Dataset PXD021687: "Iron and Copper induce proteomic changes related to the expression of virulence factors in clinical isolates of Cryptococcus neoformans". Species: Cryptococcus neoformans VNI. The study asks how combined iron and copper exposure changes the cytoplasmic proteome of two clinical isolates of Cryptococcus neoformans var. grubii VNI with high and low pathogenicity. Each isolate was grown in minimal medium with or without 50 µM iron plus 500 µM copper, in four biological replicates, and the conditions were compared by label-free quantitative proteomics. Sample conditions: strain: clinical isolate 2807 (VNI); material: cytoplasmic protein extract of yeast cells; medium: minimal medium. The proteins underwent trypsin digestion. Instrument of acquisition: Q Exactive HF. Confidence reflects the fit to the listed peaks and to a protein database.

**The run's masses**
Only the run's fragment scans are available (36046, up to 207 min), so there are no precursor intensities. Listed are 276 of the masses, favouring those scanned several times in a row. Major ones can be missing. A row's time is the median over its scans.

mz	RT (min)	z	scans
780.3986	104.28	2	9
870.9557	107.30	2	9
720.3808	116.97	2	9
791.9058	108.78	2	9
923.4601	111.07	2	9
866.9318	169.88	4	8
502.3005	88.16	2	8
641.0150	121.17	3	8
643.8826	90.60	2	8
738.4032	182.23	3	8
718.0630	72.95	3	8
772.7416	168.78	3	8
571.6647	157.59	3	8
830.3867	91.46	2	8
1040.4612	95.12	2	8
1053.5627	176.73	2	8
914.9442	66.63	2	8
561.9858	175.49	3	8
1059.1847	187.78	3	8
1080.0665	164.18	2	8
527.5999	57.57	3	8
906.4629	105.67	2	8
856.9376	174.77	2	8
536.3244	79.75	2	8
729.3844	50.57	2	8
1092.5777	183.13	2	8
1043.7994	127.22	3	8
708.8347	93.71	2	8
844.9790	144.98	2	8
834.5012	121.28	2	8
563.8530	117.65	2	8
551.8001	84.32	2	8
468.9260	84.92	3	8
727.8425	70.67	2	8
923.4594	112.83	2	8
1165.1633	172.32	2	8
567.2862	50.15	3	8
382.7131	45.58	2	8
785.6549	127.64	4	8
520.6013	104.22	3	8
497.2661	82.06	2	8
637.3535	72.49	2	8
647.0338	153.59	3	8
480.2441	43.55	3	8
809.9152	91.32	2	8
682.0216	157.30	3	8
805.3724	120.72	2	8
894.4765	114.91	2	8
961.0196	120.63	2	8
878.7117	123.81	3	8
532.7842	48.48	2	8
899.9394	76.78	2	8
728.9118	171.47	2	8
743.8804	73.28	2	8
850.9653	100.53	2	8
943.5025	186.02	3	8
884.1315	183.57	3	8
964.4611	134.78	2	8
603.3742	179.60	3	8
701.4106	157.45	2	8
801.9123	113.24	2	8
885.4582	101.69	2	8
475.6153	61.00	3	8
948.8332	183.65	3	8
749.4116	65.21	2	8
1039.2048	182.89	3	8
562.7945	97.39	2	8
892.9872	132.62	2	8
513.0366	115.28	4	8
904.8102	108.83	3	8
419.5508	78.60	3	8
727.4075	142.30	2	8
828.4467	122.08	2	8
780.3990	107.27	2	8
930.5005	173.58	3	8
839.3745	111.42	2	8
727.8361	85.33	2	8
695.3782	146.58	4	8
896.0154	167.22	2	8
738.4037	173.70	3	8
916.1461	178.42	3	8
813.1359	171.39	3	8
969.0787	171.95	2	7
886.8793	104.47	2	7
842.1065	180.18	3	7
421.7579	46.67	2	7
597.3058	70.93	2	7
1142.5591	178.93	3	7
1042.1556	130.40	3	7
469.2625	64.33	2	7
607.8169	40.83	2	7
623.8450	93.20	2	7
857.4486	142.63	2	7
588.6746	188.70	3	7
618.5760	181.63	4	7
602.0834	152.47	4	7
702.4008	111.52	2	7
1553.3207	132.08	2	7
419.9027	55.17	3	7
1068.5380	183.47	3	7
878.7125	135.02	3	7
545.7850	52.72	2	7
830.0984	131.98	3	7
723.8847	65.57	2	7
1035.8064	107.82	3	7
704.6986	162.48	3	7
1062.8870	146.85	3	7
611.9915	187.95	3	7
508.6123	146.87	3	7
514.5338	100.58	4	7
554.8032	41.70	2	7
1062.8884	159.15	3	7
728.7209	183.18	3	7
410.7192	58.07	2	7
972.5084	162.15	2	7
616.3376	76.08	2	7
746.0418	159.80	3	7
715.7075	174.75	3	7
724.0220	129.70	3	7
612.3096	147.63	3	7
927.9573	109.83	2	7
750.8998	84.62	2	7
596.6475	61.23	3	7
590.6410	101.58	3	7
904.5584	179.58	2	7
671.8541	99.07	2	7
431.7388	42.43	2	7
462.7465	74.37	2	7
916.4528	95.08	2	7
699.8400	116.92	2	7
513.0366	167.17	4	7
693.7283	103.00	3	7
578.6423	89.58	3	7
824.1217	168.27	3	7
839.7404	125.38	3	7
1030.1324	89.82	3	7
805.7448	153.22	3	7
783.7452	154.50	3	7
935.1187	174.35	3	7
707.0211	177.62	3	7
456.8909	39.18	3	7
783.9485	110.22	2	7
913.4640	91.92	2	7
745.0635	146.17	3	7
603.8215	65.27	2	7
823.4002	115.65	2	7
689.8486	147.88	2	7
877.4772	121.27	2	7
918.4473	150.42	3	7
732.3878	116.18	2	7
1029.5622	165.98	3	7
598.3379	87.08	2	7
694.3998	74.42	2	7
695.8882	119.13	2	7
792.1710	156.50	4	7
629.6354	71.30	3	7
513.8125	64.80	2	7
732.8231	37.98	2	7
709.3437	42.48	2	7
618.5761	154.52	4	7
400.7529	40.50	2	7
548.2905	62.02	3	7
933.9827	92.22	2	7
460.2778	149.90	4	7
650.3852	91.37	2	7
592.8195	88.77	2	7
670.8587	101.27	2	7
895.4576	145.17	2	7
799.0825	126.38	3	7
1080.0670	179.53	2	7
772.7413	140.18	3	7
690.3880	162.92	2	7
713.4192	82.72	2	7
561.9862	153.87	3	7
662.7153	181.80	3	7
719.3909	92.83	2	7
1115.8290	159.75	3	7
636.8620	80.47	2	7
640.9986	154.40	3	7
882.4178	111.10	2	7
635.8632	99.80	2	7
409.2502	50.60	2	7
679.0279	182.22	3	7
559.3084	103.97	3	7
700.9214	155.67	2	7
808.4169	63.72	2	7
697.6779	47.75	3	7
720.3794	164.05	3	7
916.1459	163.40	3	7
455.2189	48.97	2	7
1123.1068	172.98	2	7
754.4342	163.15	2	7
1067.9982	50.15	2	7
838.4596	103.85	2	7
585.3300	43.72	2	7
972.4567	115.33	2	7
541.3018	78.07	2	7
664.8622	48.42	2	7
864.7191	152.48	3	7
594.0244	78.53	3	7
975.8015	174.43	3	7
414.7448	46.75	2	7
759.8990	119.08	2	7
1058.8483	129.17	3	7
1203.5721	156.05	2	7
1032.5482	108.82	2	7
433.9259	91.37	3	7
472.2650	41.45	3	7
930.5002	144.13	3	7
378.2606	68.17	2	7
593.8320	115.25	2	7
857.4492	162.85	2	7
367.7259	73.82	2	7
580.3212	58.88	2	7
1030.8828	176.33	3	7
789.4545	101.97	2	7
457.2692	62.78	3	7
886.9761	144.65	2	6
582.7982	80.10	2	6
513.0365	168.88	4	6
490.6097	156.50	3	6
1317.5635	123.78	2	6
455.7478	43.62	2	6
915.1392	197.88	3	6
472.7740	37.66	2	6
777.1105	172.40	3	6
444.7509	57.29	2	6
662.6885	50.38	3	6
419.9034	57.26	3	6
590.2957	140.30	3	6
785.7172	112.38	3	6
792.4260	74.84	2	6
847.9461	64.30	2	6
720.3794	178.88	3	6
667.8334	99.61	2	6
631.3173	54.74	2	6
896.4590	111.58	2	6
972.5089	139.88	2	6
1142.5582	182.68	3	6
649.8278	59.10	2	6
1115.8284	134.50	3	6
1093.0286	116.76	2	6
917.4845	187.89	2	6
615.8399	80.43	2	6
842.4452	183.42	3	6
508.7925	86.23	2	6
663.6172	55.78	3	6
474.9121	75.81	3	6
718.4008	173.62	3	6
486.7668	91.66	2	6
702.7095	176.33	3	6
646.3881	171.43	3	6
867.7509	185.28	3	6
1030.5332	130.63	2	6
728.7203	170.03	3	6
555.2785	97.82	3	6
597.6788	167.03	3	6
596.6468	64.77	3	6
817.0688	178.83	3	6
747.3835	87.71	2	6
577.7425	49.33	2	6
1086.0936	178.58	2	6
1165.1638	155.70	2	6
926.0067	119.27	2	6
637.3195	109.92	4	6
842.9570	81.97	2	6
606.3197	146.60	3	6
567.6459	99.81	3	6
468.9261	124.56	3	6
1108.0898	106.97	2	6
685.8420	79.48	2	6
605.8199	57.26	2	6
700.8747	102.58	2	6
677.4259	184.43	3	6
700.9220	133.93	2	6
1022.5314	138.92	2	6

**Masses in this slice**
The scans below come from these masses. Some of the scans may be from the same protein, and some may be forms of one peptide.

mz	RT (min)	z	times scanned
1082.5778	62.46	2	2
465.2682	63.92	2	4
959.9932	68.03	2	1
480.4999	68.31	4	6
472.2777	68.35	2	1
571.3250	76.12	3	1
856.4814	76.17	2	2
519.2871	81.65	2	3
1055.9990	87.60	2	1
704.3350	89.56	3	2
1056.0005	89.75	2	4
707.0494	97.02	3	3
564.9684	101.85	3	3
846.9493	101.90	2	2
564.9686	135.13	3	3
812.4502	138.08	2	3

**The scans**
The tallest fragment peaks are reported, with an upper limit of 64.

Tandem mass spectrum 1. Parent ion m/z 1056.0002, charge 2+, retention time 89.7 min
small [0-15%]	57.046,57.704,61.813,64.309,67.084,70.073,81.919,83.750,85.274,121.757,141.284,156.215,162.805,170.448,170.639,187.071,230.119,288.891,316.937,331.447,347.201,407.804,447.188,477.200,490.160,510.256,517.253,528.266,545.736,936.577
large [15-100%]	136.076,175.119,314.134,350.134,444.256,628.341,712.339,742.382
First choice: GEYPTDTIYTDLNPSPATR
Est. probability: 90%
Could also be: none found
Ions assigned:
mz,ion
136.076,immonium Y
175.119,y1
187.071,b2
314.134,int. PTD
347.201,y3
350.134,b3
444.256,y4
447.188,b4
477.200,int. YPTD
528.266,int. PTDTI
628.341,y6
742.382,y7

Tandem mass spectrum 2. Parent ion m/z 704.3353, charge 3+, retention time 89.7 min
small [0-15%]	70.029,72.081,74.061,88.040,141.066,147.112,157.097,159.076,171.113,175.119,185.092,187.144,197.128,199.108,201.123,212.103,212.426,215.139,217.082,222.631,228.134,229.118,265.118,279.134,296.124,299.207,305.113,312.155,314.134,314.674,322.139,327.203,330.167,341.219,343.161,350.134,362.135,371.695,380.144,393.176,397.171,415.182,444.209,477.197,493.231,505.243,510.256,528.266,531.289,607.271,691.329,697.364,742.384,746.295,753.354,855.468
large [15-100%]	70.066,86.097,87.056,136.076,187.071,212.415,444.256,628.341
Same neutral mass as scan 1, in a different charge state and at about the same time. The peaks in common include that scan's b2, b3, y1, y4, y6 and y7.
First choice: GEYPTDTIYTDLNPSPATR
Est. probability: 90%
Could also be: none found
Ions assigned:
mz,ion
70.066,immonium P
74.061,immonium T
86.097,immonium L/I
87.056,immonium N
88.040,immonium D
136.076,immonium Y
157.097,int. PS-CO
159.076,a2
171.113,int. PT-CO
175.119,y1
185.092,int. PS
187.071,b2
187.144,int. TI-CO
197.128,int. TI-H2O
199.108,int. PT
201.123,int. DL-CO
212.103,int. NP
215.139,int. TI
217.082,int. TD
222.631,y4^2
228.134,int. LN
229.118,int. DL
265.118,int. YT
296.124,int. PTD-H2O
312.155,int. DTI-H2O
314.134,int. PTD
314.674,y6^2
322.139,a3
330.167,int. DTI
343.161,int. DLN
350.134,b3
362.135,int. YTD-H2O
371.695,y7^2
380.144,int. YTD
415.182,int. PTDT
444.209,int. TDLN
444.256,y4
477.197,int. YPTD
493.231,int. DTIY
528.266,int. PTDTI
531.289,y5
628.341,y6
691.329,int. PTDTIY
742.384,y7
746.295,b7-H2O
855.468,y8

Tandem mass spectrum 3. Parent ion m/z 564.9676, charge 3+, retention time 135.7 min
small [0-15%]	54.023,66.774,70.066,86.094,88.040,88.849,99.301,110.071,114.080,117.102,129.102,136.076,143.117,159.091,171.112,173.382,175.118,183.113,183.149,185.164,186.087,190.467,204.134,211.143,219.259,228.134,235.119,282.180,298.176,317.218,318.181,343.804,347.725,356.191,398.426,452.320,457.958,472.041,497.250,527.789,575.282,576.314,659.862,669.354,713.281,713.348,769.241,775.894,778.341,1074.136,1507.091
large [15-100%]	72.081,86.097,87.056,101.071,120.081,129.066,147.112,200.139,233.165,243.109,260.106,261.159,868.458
First choice: GANIWPHVC[Carbamidomethyl]IIDLGK
Est. probability: 99%
Could also be: none found
Ions assigned:
mz,ion
70.066,immonium P
72.081,immonium V
86.097,immonium L/I
87.056,immonium N
88.040,immonium D
101.071,a2
110.071,immonium H
129.066,b2
129.102,y1-H2O
143.117,int. LG-CO
147.112,y1
159.091,immonium W
171.112,int. LG
186.087,int. AN
200.139,int. NI-CO
204.134,y2
228.134,int. NI
235.119,int. PH
243.109,b3
260.106,int. VC[Carbamidomethyl]
317.218,y3
356.191,b4
527.789,y9^2
576.314,y10^2
669.354,y11^2

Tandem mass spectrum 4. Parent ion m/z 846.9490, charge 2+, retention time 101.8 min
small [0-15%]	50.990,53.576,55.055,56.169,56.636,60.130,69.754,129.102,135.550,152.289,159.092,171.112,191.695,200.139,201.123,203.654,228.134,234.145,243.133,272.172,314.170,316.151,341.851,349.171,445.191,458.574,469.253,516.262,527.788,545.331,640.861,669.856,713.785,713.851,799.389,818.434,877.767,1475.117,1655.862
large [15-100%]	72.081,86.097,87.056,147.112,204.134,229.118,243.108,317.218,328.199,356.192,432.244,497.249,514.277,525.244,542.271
Same neutral mass as scan 3, at another charge, but 34 min earlier. The peaks in common include scan 3's b3, b4, y1, y2, y3 and y9^2.
First choice: GANIWPHVC[Carbamidomethyl]IIDLGK
Est. probability: 99%
Could also be: none found
Ions assigned:
mz,ion
72.081,immonium V
86.097,immonium L/I
87.056,immonium N
129.102,y1-H2O
147.112,y1
159.092,immonium W
171.112,int. LG
200.139,int. NI-CO
201.123,int. ID-CO
204.134,y2
228.134,int. NI
229.118,int. ID
243.108,b3
317.218,y3
328.199,a4
356.192,b4
432.244,y4
514.277,a5
525.244,b5-NH3
527.788,y9^2
542.271,b5
545.331,y5
818.434,y7

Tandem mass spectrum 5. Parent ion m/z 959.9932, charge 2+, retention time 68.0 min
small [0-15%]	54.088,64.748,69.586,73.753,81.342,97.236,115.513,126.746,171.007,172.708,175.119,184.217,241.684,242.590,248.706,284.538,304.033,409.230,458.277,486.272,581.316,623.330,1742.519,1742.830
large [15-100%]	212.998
First choice: FGPALHSITEVADTAPHR
Est. probability: 90%
Could also be: none found
Ions assigned:
mz,ion
175.119,y1
409.230,y3
458.277,a5
486.272,b5
581.316,y5
623.330,b6

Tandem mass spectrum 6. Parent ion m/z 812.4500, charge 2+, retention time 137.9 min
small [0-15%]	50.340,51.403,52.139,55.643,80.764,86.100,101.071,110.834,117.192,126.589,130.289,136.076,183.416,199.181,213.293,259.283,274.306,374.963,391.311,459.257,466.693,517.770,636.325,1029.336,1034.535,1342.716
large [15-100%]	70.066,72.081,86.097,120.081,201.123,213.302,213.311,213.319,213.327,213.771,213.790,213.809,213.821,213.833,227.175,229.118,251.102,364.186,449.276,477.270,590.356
First choice: SYIILPSTIWGFAR
Est. probability: 90%
Could also be: none found
Ions assigned:
mz,ion
70.066,immonium P
86.097,immonium L/I
120.081,immonium F
136.076,immonium Y
199.181,int. II-CO
227.175,int. II
251.102,b2
364.186,b3
449.276,a4
459.257,b4-H2O
477.270,b4
517.770,y9^2
590.356,b5
636.325,y5
1034.535,y9

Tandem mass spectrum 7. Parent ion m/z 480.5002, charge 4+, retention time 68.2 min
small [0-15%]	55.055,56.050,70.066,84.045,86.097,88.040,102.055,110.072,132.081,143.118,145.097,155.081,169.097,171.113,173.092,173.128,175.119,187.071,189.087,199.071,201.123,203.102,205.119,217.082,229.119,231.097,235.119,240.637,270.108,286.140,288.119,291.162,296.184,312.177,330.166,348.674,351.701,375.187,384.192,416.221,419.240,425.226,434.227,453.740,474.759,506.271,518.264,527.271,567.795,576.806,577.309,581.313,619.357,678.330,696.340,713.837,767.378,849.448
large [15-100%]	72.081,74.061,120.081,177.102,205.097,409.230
Same neutral mass as scan 5, in a different charge state and at about the same time. Shared peaks include scan 5's y1, y3 and y5.
First choice: FGPALHSITEVADTAPHR
Est. probability: 99%
Could also be: none found
Ions assigned:
mz,ion
70.066,immonium P
72.081,immonium V
74.061,immonium T
84.045,immonium E-H2O
86.097,immonium L/I
88.040,immonium D
102.055,immonium E
110.072,immonium H
120.081,immonium F
143.118,int. VA-CO
145.097,int. TA-CO
155.081,int. GP
169.097,int. PA
171.113,int. VA
173.092,int. TA
173.128,int. SI-CO
175.119,y1
177.102,a2
187.071,int. AD
189.087,int. DT-CO
199.071,int. DT-H2O
201.123,int. SI
203.102,int. TE-CO
205.097,b2
205.119,y3^2
217.082,int. DT
229.119,int. EV
231.097,int. TE
235.119,int. PH
240.637,y4^2
270.108,int. ADT-H2O
286.140,int. VAD
288.119,int. ADT
291.162,y5^2
312.177,y2
330.166,int. TEV
348.674,y6^2
375.187,y7-H2O^2
384.192,y7^2
409.230,y3
419.240,int. PALH
453.740,b9-H2O^2
506.271,int. PALHS
518.264,b10-H2O^2
527.271,b10^2
567.795,b11-H2O^2
576.806,b11^2
577.309,b11^2+i
581.313,y5
619.357,int. PALHSI
678.330,y6-H2O
696.340,y6
767.378,y7

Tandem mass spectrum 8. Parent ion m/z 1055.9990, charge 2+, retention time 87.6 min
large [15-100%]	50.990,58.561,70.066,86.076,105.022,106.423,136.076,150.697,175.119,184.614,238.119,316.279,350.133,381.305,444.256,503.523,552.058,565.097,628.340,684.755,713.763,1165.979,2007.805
Same neutral mass as scan 2, in a different charge state, but 2 min earlier. Shared peaks include scan 2's b3, y1, y4 and y6.
First choice: GEYPTDTIYTDLNPSPATR
Est. probability: 60%
Could also be: none of these, 40%
Ions assigned:
mz,ion
70.066,immonium P
136.076,immonium Y
175.119,y1
350.133,b3
444.256,y4
628.340,y6

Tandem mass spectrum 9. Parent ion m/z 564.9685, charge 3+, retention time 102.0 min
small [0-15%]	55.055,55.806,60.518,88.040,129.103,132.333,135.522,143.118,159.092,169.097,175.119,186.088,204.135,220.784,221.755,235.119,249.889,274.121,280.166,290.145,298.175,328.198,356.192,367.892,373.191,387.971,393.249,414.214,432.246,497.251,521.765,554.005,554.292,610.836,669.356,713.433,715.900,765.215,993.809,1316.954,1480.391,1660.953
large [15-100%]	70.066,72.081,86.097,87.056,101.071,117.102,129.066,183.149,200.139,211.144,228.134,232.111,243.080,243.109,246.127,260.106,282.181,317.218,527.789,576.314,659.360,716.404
Same neutral mass as scan 4, at another charge and at about the same time. The peaks in common include that scan's b3, b4, y2, y3, y4 and y9^2.
First choice: GANIWPHVC[Carbamidomethyl]IIDLGK
Est. probability: 99%
Could also be: none found
Ions assigned:
mz,ion
70.066,immonium P
72.081,immonium V
86.097,immonium L/I
87.056,immonium N
88.040,immonium D
101.071,a2
129.066,b2
129.103,y1-H2O
159.092,immonium W
186.088,int. AN
200.139,int. NI-CO
204.135,y2
228.134,int. NI
232.111,int. VC[Carbamidomethyl]-CO
235.119,int. PH
243.109,b3
246.127,int. C[Carbamidomethyl]I-CO
260.106,int. VC[Carbamidomethyl]
274.121,int. C[Carbamidomethyl]I
317.218,y3
328.198,a4
356.192,b4
373.191,int. VC[Carbamidomethyl]I
414.214,int. NIW
432.246,y4
527.789,y9^2
576.314,y10^2
669.356,y11^2

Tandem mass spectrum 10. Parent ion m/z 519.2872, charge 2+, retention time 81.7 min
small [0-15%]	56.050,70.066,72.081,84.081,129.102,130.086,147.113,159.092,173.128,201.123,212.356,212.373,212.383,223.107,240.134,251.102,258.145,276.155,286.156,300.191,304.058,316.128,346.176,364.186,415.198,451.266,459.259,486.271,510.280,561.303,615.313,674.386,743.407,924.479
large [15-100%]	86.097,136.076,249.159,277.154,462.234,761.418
First choice: LYSLVWEK
Est. probability: 99%
Could also be: none found
Ions assigned:
mz,ion
72.081,immonium V
84.081,immonium K-NH3
86.097,immonium L/I
129.102,y1-H2O
130.086,y1-NH3
136.076,immonium Y
147.113,y1
159.092,immonium W
173.128,int. SL-CO
201.123,int. SL
223.107,int. YS-CO
249.159,a2
251.102,int. YS
258.145,y2-H2O
276.155,y2
277.154,b2
286.156,int. VW
300.191,int. SLV
316.128,int. WE
346.176,b3-H2O
364.186,b3
415.198,int. VWE
459.259,b4-H2O
462.234,y3
486.271,int. SLVW
510.280,prec-H2O^2
561.303,y4
674.386,y5
743.407,y6-H2O
761.418,y6
924.479,y7

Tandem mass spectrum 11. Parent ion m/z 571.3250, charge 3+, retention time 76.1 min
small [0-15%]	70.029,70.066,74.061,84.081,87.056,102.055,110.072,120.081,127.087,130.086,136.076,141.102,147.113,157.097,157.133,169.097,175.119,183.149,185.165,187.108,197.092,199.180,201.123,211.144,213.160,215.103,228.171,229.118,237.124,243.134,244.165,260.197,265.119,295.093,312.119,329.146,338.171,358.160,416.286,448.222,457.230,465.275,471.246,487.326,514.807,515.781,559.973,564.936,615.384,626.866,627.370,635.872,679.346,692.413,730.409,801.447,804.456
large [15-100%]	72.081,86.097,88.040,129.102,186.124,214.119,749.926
First choice: NVDLEIVKADQAGVIK
Est. probability: 99%
Could also be: none found
Ions assigned:
mz,ion
72.081,immonium V
74.061,y1^2
84.081,immonium K-NH3
86.097,immonium L/I
87.056,a1
88.040,immonium D
102.055,immonium E
129.102,y1-H2O
130.086,y1-NH3
147.113,y1
157.097,int. GV
185.165,int. IV-CO
186.124,a2
187.108,int. VD-CO
197.092,b2-NH3
201.123,int. DL-CO
213.160,int. IV
214.119,b2
215.103,int. VD
228.171,int. VK
229.118,int. DL
243.134,int. LE
244.165,y5^2
260.197,y2
312.119,b3-NH3
329.146,b3
358.160,int. DLE
416.286,y4
457.230,int. VDLE
465.275,y9^2
471.246,int. DLEI
487.326,y5
514.807,y10^2
615.384,y6
626.866,y12-H2O^2
627.370,y12-H2O^2+i
635.872,y12^2
692.413,y13^2
730.409,y7
749.926,y14^2
801.447,y8

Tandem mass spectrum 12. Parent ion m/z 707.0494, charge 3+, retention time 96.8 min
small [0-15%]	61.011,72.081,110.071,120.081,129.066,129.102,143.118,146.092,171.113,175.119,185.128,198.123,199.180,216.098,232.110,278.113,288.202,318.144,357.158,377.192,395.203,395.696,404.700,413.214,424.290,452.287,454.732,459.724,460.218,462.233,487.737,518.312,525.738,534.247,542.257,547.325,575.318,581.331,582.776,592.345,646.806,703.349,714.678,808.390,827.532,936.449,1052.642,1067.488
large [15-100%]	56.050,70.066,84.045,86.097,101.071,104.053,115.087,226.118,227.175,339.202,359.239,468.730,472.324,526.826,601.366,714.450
First choice: GLSHPTSQQMPQLIEIAIR
Est. probability: 99%
Could also be: none found
Ions assigned:
mz,ion
70.066,immonium P
84.045,immonium E-H2O
86.097,immonium L/I
101.071,immonium Q
104.053,immonium M
110.071,immonium H
143.118,a2
171.113,b2
175.119,y1
185.128,int. IA
198.123,int. PQ-CO
199.180,int. LI-CO
216.098,int. SQ
226.118,int. PQ
227.175,int. LI
288.202,y2
339.202,int. PQL
357.158,int. QMP
359.239,y3
377.192,b4-H2O
395.203,b4
395.696,b8-H2O^2
404.700,b8^2
452.287,int. PQLI
459.724,b9-H2O^2
460.218,b9-NH3^2
468.730,b9^2
472.324,y4
518.312,y9-NH3^2
525.738,b10-NH3^2
526.826,y9^2
534.247,b10^2
542.257,int. PTSQQ
581.331,int. PQLIE
582.776,b11^2
592.345,y10^2
601.366,y5
646.806,b12^2
703.349,b13^2
714.450,y6
808.390,b8
827.532,y7
936.449,b9
1052.642,y9
1067.488,b10

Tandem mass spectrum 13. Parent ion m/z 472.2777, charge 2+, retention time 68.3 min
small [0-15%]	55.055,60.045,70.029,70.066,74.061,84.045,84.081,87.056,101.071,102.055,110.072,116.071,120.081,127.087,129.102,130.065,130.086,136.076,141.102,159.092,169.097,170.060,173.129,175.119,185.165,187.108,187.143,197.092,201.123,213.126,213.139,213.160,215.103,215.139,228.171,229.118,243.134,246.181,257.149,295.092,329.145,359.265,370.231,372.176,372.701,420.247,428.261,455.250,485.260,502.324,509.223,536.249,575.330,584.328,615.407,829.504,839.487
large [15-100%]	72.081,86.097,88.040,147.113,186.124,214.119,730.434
Relative to scan 11, this peptide measures about 768.41 Da lighter. The peaks in common include scan 11's b2, b3 and y1.
First choice: NVDLE[Methyl]IVK
Est. probability: 90%
Could also be: none found
Ions assigned:
mz,ion
72.081,immonium V
84.081,immonium K-NH3
86.097,immonium L/I
87.056,a1
88.040,immonium D
129.102,y1-H2O
130.086,y1-NH3
147.113,y1
185.165,int. IV-CO
186.124,a2
187.108,int. VD-CO
197.092,b2-NH3
201.123,int. DL-CO
213.160,int. IV
214.119,b2
215.103,int. VD
228.171,y2-H2O
229.118,int. DL
246.181,y2
257.149,int. LE[Methyl]
329.145,b3
359.265,y3
370.231,int. LE[Methyl]I
372.176,int. DLE[Methyl]
485.260,int. DLE[Methyl]I
502.324,y4
615.407,y5
730.434,y6
829.504,y7

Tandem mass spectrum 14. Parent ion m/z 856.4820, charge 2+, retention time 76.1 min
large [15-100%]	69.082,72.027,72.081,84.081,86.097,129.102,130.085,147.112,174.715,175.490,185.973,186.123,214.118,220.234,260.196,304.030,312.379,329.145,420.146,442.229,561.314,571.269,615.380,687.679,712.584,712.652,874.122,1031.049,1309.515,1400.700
Same neutral mass as scan 11, in a different charge state and at about the same time. Shared peaks include that scan's b2, b3, y1, y2 and y6.
First choice: NVDLEIVKADQAGVIK
Est. probability: 90%
Could also be: none found
Ions assigned:
mz,ion
72.081,immonium V
84.081,immonium K-NH3
86.097,immonium L/I
129.102,y1-H2O
130.085,y1-NH3
147.112,y1
186.123,a2
214.118,b2
260.196,y2
329.145,b3
442.229,b4
571.269,b5
615.380,y6

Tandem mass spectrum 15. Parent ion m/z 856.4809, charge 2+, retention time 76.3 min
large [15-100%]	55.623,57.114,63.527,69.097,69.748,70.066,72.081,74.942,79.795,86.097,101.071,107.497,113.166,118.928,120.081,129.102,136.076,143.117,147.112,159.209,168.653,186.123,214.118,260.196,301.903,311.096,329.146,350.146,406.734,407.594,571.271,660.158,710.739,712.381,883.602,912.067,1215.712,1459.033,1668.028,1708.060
The same precursor as scan 14 and at about the same time. Shared peaks include scan 14's b2, b3, b5, y1 and y2.
First choice: NVDLEIVKADQAGVIK
Est. probability: 90%
Could also be: none found
Ions assigned:
mz,ion
72.081,immonium V
86.097,immonium L/I
101.071,immonium Q
129.102,y1-H2O
147.112,y1
186.123,a2
214.118,b2
260.196,y2
329.146,b3
571.271,b5

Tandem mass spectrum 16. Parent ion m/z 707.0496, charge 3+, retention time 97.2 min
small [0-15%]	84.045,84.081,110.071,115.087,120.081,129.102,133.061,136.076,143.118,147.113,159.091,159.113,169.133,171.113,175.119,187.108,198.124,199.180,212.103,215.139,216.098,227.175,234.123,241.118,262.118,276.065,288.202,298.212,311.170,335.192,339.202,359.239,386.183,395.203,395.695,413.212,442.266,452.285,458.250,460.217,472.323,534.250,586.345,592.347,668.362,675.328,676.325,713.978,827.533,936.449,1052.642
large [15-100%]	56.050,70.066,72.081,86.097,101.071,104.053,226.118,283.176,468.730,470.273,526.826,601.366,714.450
The same precursor as scan 12 and at about the same time. Shared peaks include scan 12's y3, y4, y5, y6, y7, y9, y9^2 and y10^2.
First choice: GLSHPTSQQMPQLIEIAIR
Est. probability: 99%
Could also be: none found
Ions assigned:
mz,ion
70.066,immonium P
84.045,immonium E-H2O
86.097,immonium L/I
101.071,immonium Q
104.053,immonium M
110.071,immonium H
143.118,a2
171.113,b2
175.119,y1
198.124,int. PQ-CO
199.180,int. LI-CO
216.098,int. SQ
226.118,int. PQ
227.175,int. LI
288.202,y2
298.212,int. IAI
339.202,int. PQL
359.239,y3
395.203,b4
395.695,b8-H2O^2
452.285,int. PQLI
460.217,b9-NH3^2
468.730,b9^2
472.323,y4
526.826,y9^2
534.250,b10^2
592.347,y10^2
601.366,y5
714.450,y6
827.533,y7
936.449,b9
1052.642,y9

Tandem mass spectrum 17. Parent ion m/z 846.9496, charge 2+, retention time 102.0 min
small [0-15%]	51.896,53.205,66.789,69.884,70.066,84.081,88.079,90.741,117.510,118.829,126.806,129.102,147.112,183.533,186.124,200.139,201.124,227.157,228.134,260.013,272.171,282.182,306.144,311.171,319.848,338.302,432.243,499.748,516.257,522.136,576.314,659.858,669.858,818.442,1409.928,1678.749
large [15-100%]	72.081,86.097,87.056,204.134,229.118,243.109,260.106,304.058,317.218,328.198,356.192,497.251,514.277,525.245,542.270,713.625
The same neutral mass as scan 9, in a different charge state and at about the same time. Recurring here: scan 9's b3, b4, y2, y3, y4 and y10^2.
First choice: GANIWPHVC[Carbamidomethyl]IIDLGK
Est. probability: 99%
Could also be: none found
Ions assigned:
mz,ion
70.066,immonium P
72.081,immonium V
84.081,immonium K-NH3
86.097,immonium L/I
87.056,immonium N
129.102,y1-H2O
147.112,y1
186.124,y2-H2O
200.139,int. NI-CO
201.124,int. ID-CO
204.134,y2
228.134,int. NI
229.118,int. ID
243.109,b3
260.106,int. VC[Carbamidomethyl]
317.218,y3
328.198,a4
356.192,b4
432.243,y4
514.277,a5
525.245,b5-NH3
542.270,b5
576.314,y10^2
818.442,y7

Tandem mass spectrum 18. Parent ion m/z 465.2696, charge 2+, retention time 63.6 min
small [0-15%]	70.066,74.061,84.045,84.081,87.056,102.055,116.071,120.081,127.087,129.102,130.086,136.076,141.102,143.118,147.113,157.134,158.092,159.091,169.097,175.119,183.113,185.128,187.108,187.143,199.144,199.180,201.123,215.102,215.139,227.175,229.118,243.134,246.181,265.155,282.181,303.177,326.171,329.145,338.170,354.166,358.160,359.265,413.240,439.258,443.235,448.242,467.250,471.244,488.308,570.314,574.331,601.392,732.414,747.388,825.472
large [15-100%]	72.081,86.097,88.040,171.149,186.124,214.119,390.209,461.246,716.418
Against scan 13, the neutral mass is about 14.02 Da lighter. Shared peaks include scan 13's b2, b3, y1, y2 and y3. Moved by the same mass: that scan's y4 to 488.308, y5 to 601.392, y6 to 716.418.
First choice: NVDLEIVK
Est. probability: 99%
Could also be: none found
Ions assigned:
mz,ion
72.081,immonium V
84.045,immonium E-H2O
84.081,immonium K-NH3
86.097,immonium L/I
87.056,a1
88.040,immonium D
102.055,immonium E
129.102,y1-H2O
130.086,y1-NH3
147.113,y1
186.124,a2
187.108,int. VD-CO
201.123,int. DL-CO
214.119,b2
215.102,int. VD
215.139,int. LE-CO
229.118,int. DL
243.134,int. LE
246.181,y2
329.145,b3
358.160,int. DLE
359.265,y3
471.244,int. DLEI
488.308,y4
601.392,y5
716.418,y6

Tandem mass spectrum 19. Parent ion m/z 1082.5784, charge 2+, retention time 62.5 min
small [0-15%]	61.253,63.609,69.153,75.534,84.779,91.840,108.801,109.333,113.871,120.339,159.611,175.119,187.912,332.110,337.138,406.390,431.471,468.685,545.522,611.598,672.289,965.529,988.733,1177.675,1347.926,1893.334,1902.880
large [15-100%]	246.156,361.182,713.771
First choice: SGHRPLLIQTSGTGVLADDAR
Est. probability: 60%
Could also be: none of these, 40%
Ions assigned:
mz,ion
175.119,y1
246.156,y2
361.182,y3

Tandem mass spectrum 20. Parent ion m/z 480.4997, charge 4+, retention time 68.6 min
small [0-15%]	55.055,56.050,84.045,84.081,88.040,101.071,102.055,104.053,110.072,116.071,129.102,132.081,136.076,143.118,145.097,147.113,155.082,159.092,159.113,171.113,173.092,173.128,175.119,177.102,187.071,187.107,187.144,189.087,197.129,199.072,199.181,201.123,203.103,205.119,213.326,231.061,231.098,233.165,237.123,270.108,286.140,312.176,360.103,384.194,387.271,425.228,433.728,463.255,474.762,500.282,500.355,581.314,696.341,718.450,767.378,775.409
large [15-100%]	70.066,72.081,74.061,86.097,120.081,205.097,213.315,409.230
Same precursor as scan 7 and at about the same time. Shared peaks include scan 7's y1, y2, y3, y3^2, y5, y6, y7 and y7^2.
First choice: FGPALHSITEVADTAPHR
Est. probability: 90%
Could also be: none found
Ions assigned:
mz,ion
70.066,immonium P
72.081,immonium V
74.061,immonium T
84.045,immonium E-H2O
86.097,immonium L/I
88.040,immonium D
102.055,immonium E
110.072,immonium H
120.081,immonium F
143.118,int. VA-CO
145.097,int. TA-CO
155.082,int. GP
171.113,int. VA
173.092,int. TA
173.128,int. SI-CO
175.119,y1
177.102,a2
187.071,int. AD
201.123,int. SI
203.103,int. TE-CO
205.097,b2
205.119,y3^2
231.098,int. TE
286.140,int. VAD
312.176,y2
384.194,y7^2
409.230,y3
433.728,y8^2
581.314,y5
696.341,y6
767.378,y7

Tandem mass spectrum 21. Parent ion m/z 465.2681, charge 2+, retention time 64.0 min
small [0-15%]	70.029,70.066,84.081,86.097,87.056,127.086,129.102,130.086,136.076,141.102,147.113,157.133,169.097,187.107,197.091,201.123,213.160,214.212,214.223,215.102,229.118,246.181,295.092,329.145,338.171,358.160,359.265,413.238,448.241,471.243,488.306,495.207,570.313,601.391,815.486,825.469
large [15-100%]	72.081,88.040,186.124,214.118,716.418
The same precursor as scan 18 and at about the same time. The peaks in common include scan 18's b2, b3, y1, y2, y3, y4, y5 and y6.
First choice: NVDLEIVK
Est. probability: 99%
Could also be: none found
Ions assigned:
mz,ion
72.081,immonium V
84.081,immonium K-NH3
86.097,immonium L/I
87.056,a1
88.040,immonium D
129.102,y1-H2O
130.086,y1-NH3
147.113,y1
186.124,a2
187.107,int. VD-CO
197.091,b2-NH3
201.123,int. DL-CO
213.160,int. IV
214.118,b2
215.102,int. VD
229.118,int. DL
246.181,y2
329.145,b3
358.160,int. DLE
359.265,y3
471.243,int. DLEI
488.306,y4
601.391,y5
716.418,y6
815.486,y7

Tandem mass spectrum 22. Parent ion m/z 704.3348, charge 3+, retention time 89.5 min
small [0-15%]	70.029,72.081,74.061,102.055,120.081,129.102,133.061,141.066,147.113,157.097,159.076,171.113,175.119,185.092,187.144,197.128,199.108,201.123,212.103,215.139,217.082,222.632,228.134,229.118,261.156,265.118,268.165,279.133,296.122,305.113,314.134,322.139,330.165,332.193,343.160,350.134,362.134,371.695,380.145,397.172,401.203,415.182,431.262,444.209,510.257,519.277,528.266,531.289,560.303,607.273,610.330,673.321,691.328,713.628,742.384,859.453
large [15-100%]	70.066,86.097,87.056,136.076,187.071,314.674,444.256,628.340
Same precursor as scan 2 and at about the same time. Shared peaks include scan 2's y1, y4, y4^2, y5, y6, y6^2, y7 and y7^2.
First choice: GEYPTDTIYTDLNPSPATR
Est. probability: 90%
Could also be: none found
Ions assigned:
mz,ion
70.066,immonium P
74.061,immonium T
86.097,immonium L/I
87.056,immonium N
102.055,immonium E
136.076,immonium Y
157.097,int. PS-CO
159.076,a2
171.113,int. PT-CO
175.119,y1
185.092,int. PS
187.071,b2
199.108,int. PT
201.123,int. DL-CO
212.103,int. NP
217.082,int. TD
222.632,y4^2
228.134,int. LN
229.118,int. DL
265.118,int. YT
296.122,int. PTD-H2O
314.134,int. PTD
314.674,y6^2
322.139,a3
330.165,int. DTI
343.160,int. DLN
350.134,b3
362.134,int. YTD-H2O
371.695,y7^2
380.145,int. YTD
415.182,int. PTDT
444.209,int. TDLN
444.256,y4
528.266,int. PTDTI
531.289,y5
610.330,y6-H2O
628.340,y6
691.328,int. PTDTIY
742.384,y7
Looks chimeric with: LTADFDALEVANK, 2+, precursor 703.86. Ions: y1 147.113, b2 215.139, y2 261.156, y3 332.193, b4 401.203, y4 431.262, y5 560.303, y8 859.453

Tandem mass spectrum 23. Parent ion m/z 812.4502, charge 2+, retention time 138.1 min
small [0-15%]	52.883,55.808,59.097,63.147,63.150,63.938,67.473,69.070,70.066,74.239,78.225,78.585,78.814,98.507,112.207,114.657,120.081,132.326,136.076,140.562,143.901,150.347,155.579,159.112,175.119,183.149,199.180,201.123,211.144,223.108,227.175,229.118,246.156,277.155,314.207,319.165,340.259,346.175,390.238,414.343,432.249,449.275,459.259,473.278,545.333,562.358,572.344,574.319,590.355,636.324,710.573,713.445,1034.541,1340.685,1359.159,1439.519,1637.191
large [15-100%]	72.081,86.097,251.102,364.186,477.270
The same precursor as scan 6 and at about the same time. Shared peaks include that scan's b2, b3, b4, b5, y5 and y9.
First choice: SYIILPSTIWGFAR
Est. probability: 99%
Could also be: none found
Ions assigned:
mz,ion
70.066,immonium P
86.097,immonium L/I
120.081,immonium F
136.076,immonium Y
175.119,y1
183.149,int. LP-CO
199.180,int. II-CO
211.144,int. LP
223.108,a2
227.175,int. II
246.156,y2
251.102,b2
277.155,int. YI
340.259,int. IIL
346.175,b3-H2O
364.186,b3
390.238,int. YII
449.275,a4
459.259,b4-H2O
477.270,b4
562.358,a5
572.344,b5-H2O
574.319,y10^2
590.355,b5
636.324,y5
1034.541,y9

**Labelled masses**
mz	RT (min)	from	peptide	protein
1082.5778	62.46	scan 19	SGHRPLLIQTSGTGVLADDAR (uncertain)	NAD dependent epimerase/dehydratase (J9VN50), if the peptide is right
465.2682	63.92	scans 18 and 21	NVDLEIVK	NAD dependent epimerase/dehydratase (J9VN50)
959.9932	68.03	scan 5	FGPALHSITEVADTAPHR	NAD dependent epimerase/dehydratase (J9VN50)
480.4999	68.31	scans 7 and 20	FGPALHSITEVADTAPHR	NAD dependent epimerase/dehydratase (J9VN50)
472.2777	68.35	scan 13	NVDLE[Methyl]IVK	NAD dependent epimerase/dehydratase (J9VN50)
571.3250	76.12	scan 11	NVDLEIVKADQAGVIK	NAD dependent epimerase/dehydratase (J9VN50)
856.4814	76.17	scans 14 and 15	NVDLEIVKADQAGVIK	NAD dependent epimerase/dehydratase (J9VN50)
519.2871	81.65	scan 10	LYSLVWEK	NAD dependent epimerase/dehydratase (J9VN50)
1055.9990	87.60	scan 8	GEYPTDTIYTDLNPSPATR (uncertain)	NAD dependent epimerase/dehydratase (J9VN50), if the peptide is right
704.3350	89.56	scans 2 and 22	GEYPTDTIYTDLNPSPATR	NAD dependent epimerase/dehydratase (J9VN50)
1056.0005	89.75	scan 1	GEYPTDTIYTDLNPSPATR	NAD dependent epimerase/dehydratase (J9VN50)
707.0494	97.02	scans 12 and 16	GLSHPTSQQMPQLIEIAIR	NAD dependent epimerase/dehydratase (J9VN50)
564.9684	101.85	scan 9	GANIWPHVC[Carbamidomethyl]IIDLGK	NAD dependent epimerase/dehydratase (J9VN50)
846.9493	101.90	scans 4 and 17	GANIWPHVC[Carbamidomethyl]IIDLGK	NAD dependent epimerase/dehydratase (J9VN50)
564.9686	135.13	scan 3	GANIWPHVC[Carbamidomethyl]IIDLGK	NAD dependent epimerase/dehydratase (J9VN50)
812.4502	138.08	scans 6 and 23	SYIILPSTIWGFAR	NAD dependent epimerase/dehydratase (J9VN50)

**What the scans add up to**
- Scans 1, 2, 3, 4, 5, 6, 7, 9, 10, 11, 12, 13, 14, 15, 16, 17, 18, 20, 21, 22 and 23: 8 peptides of NAD dependent epimerase/dehydratase (CNAG_02673, J9VN50). These scans cover residues 129-195, 202-220 and 230-252 of its 364 residues. Scans 8 and 19 may belong here too.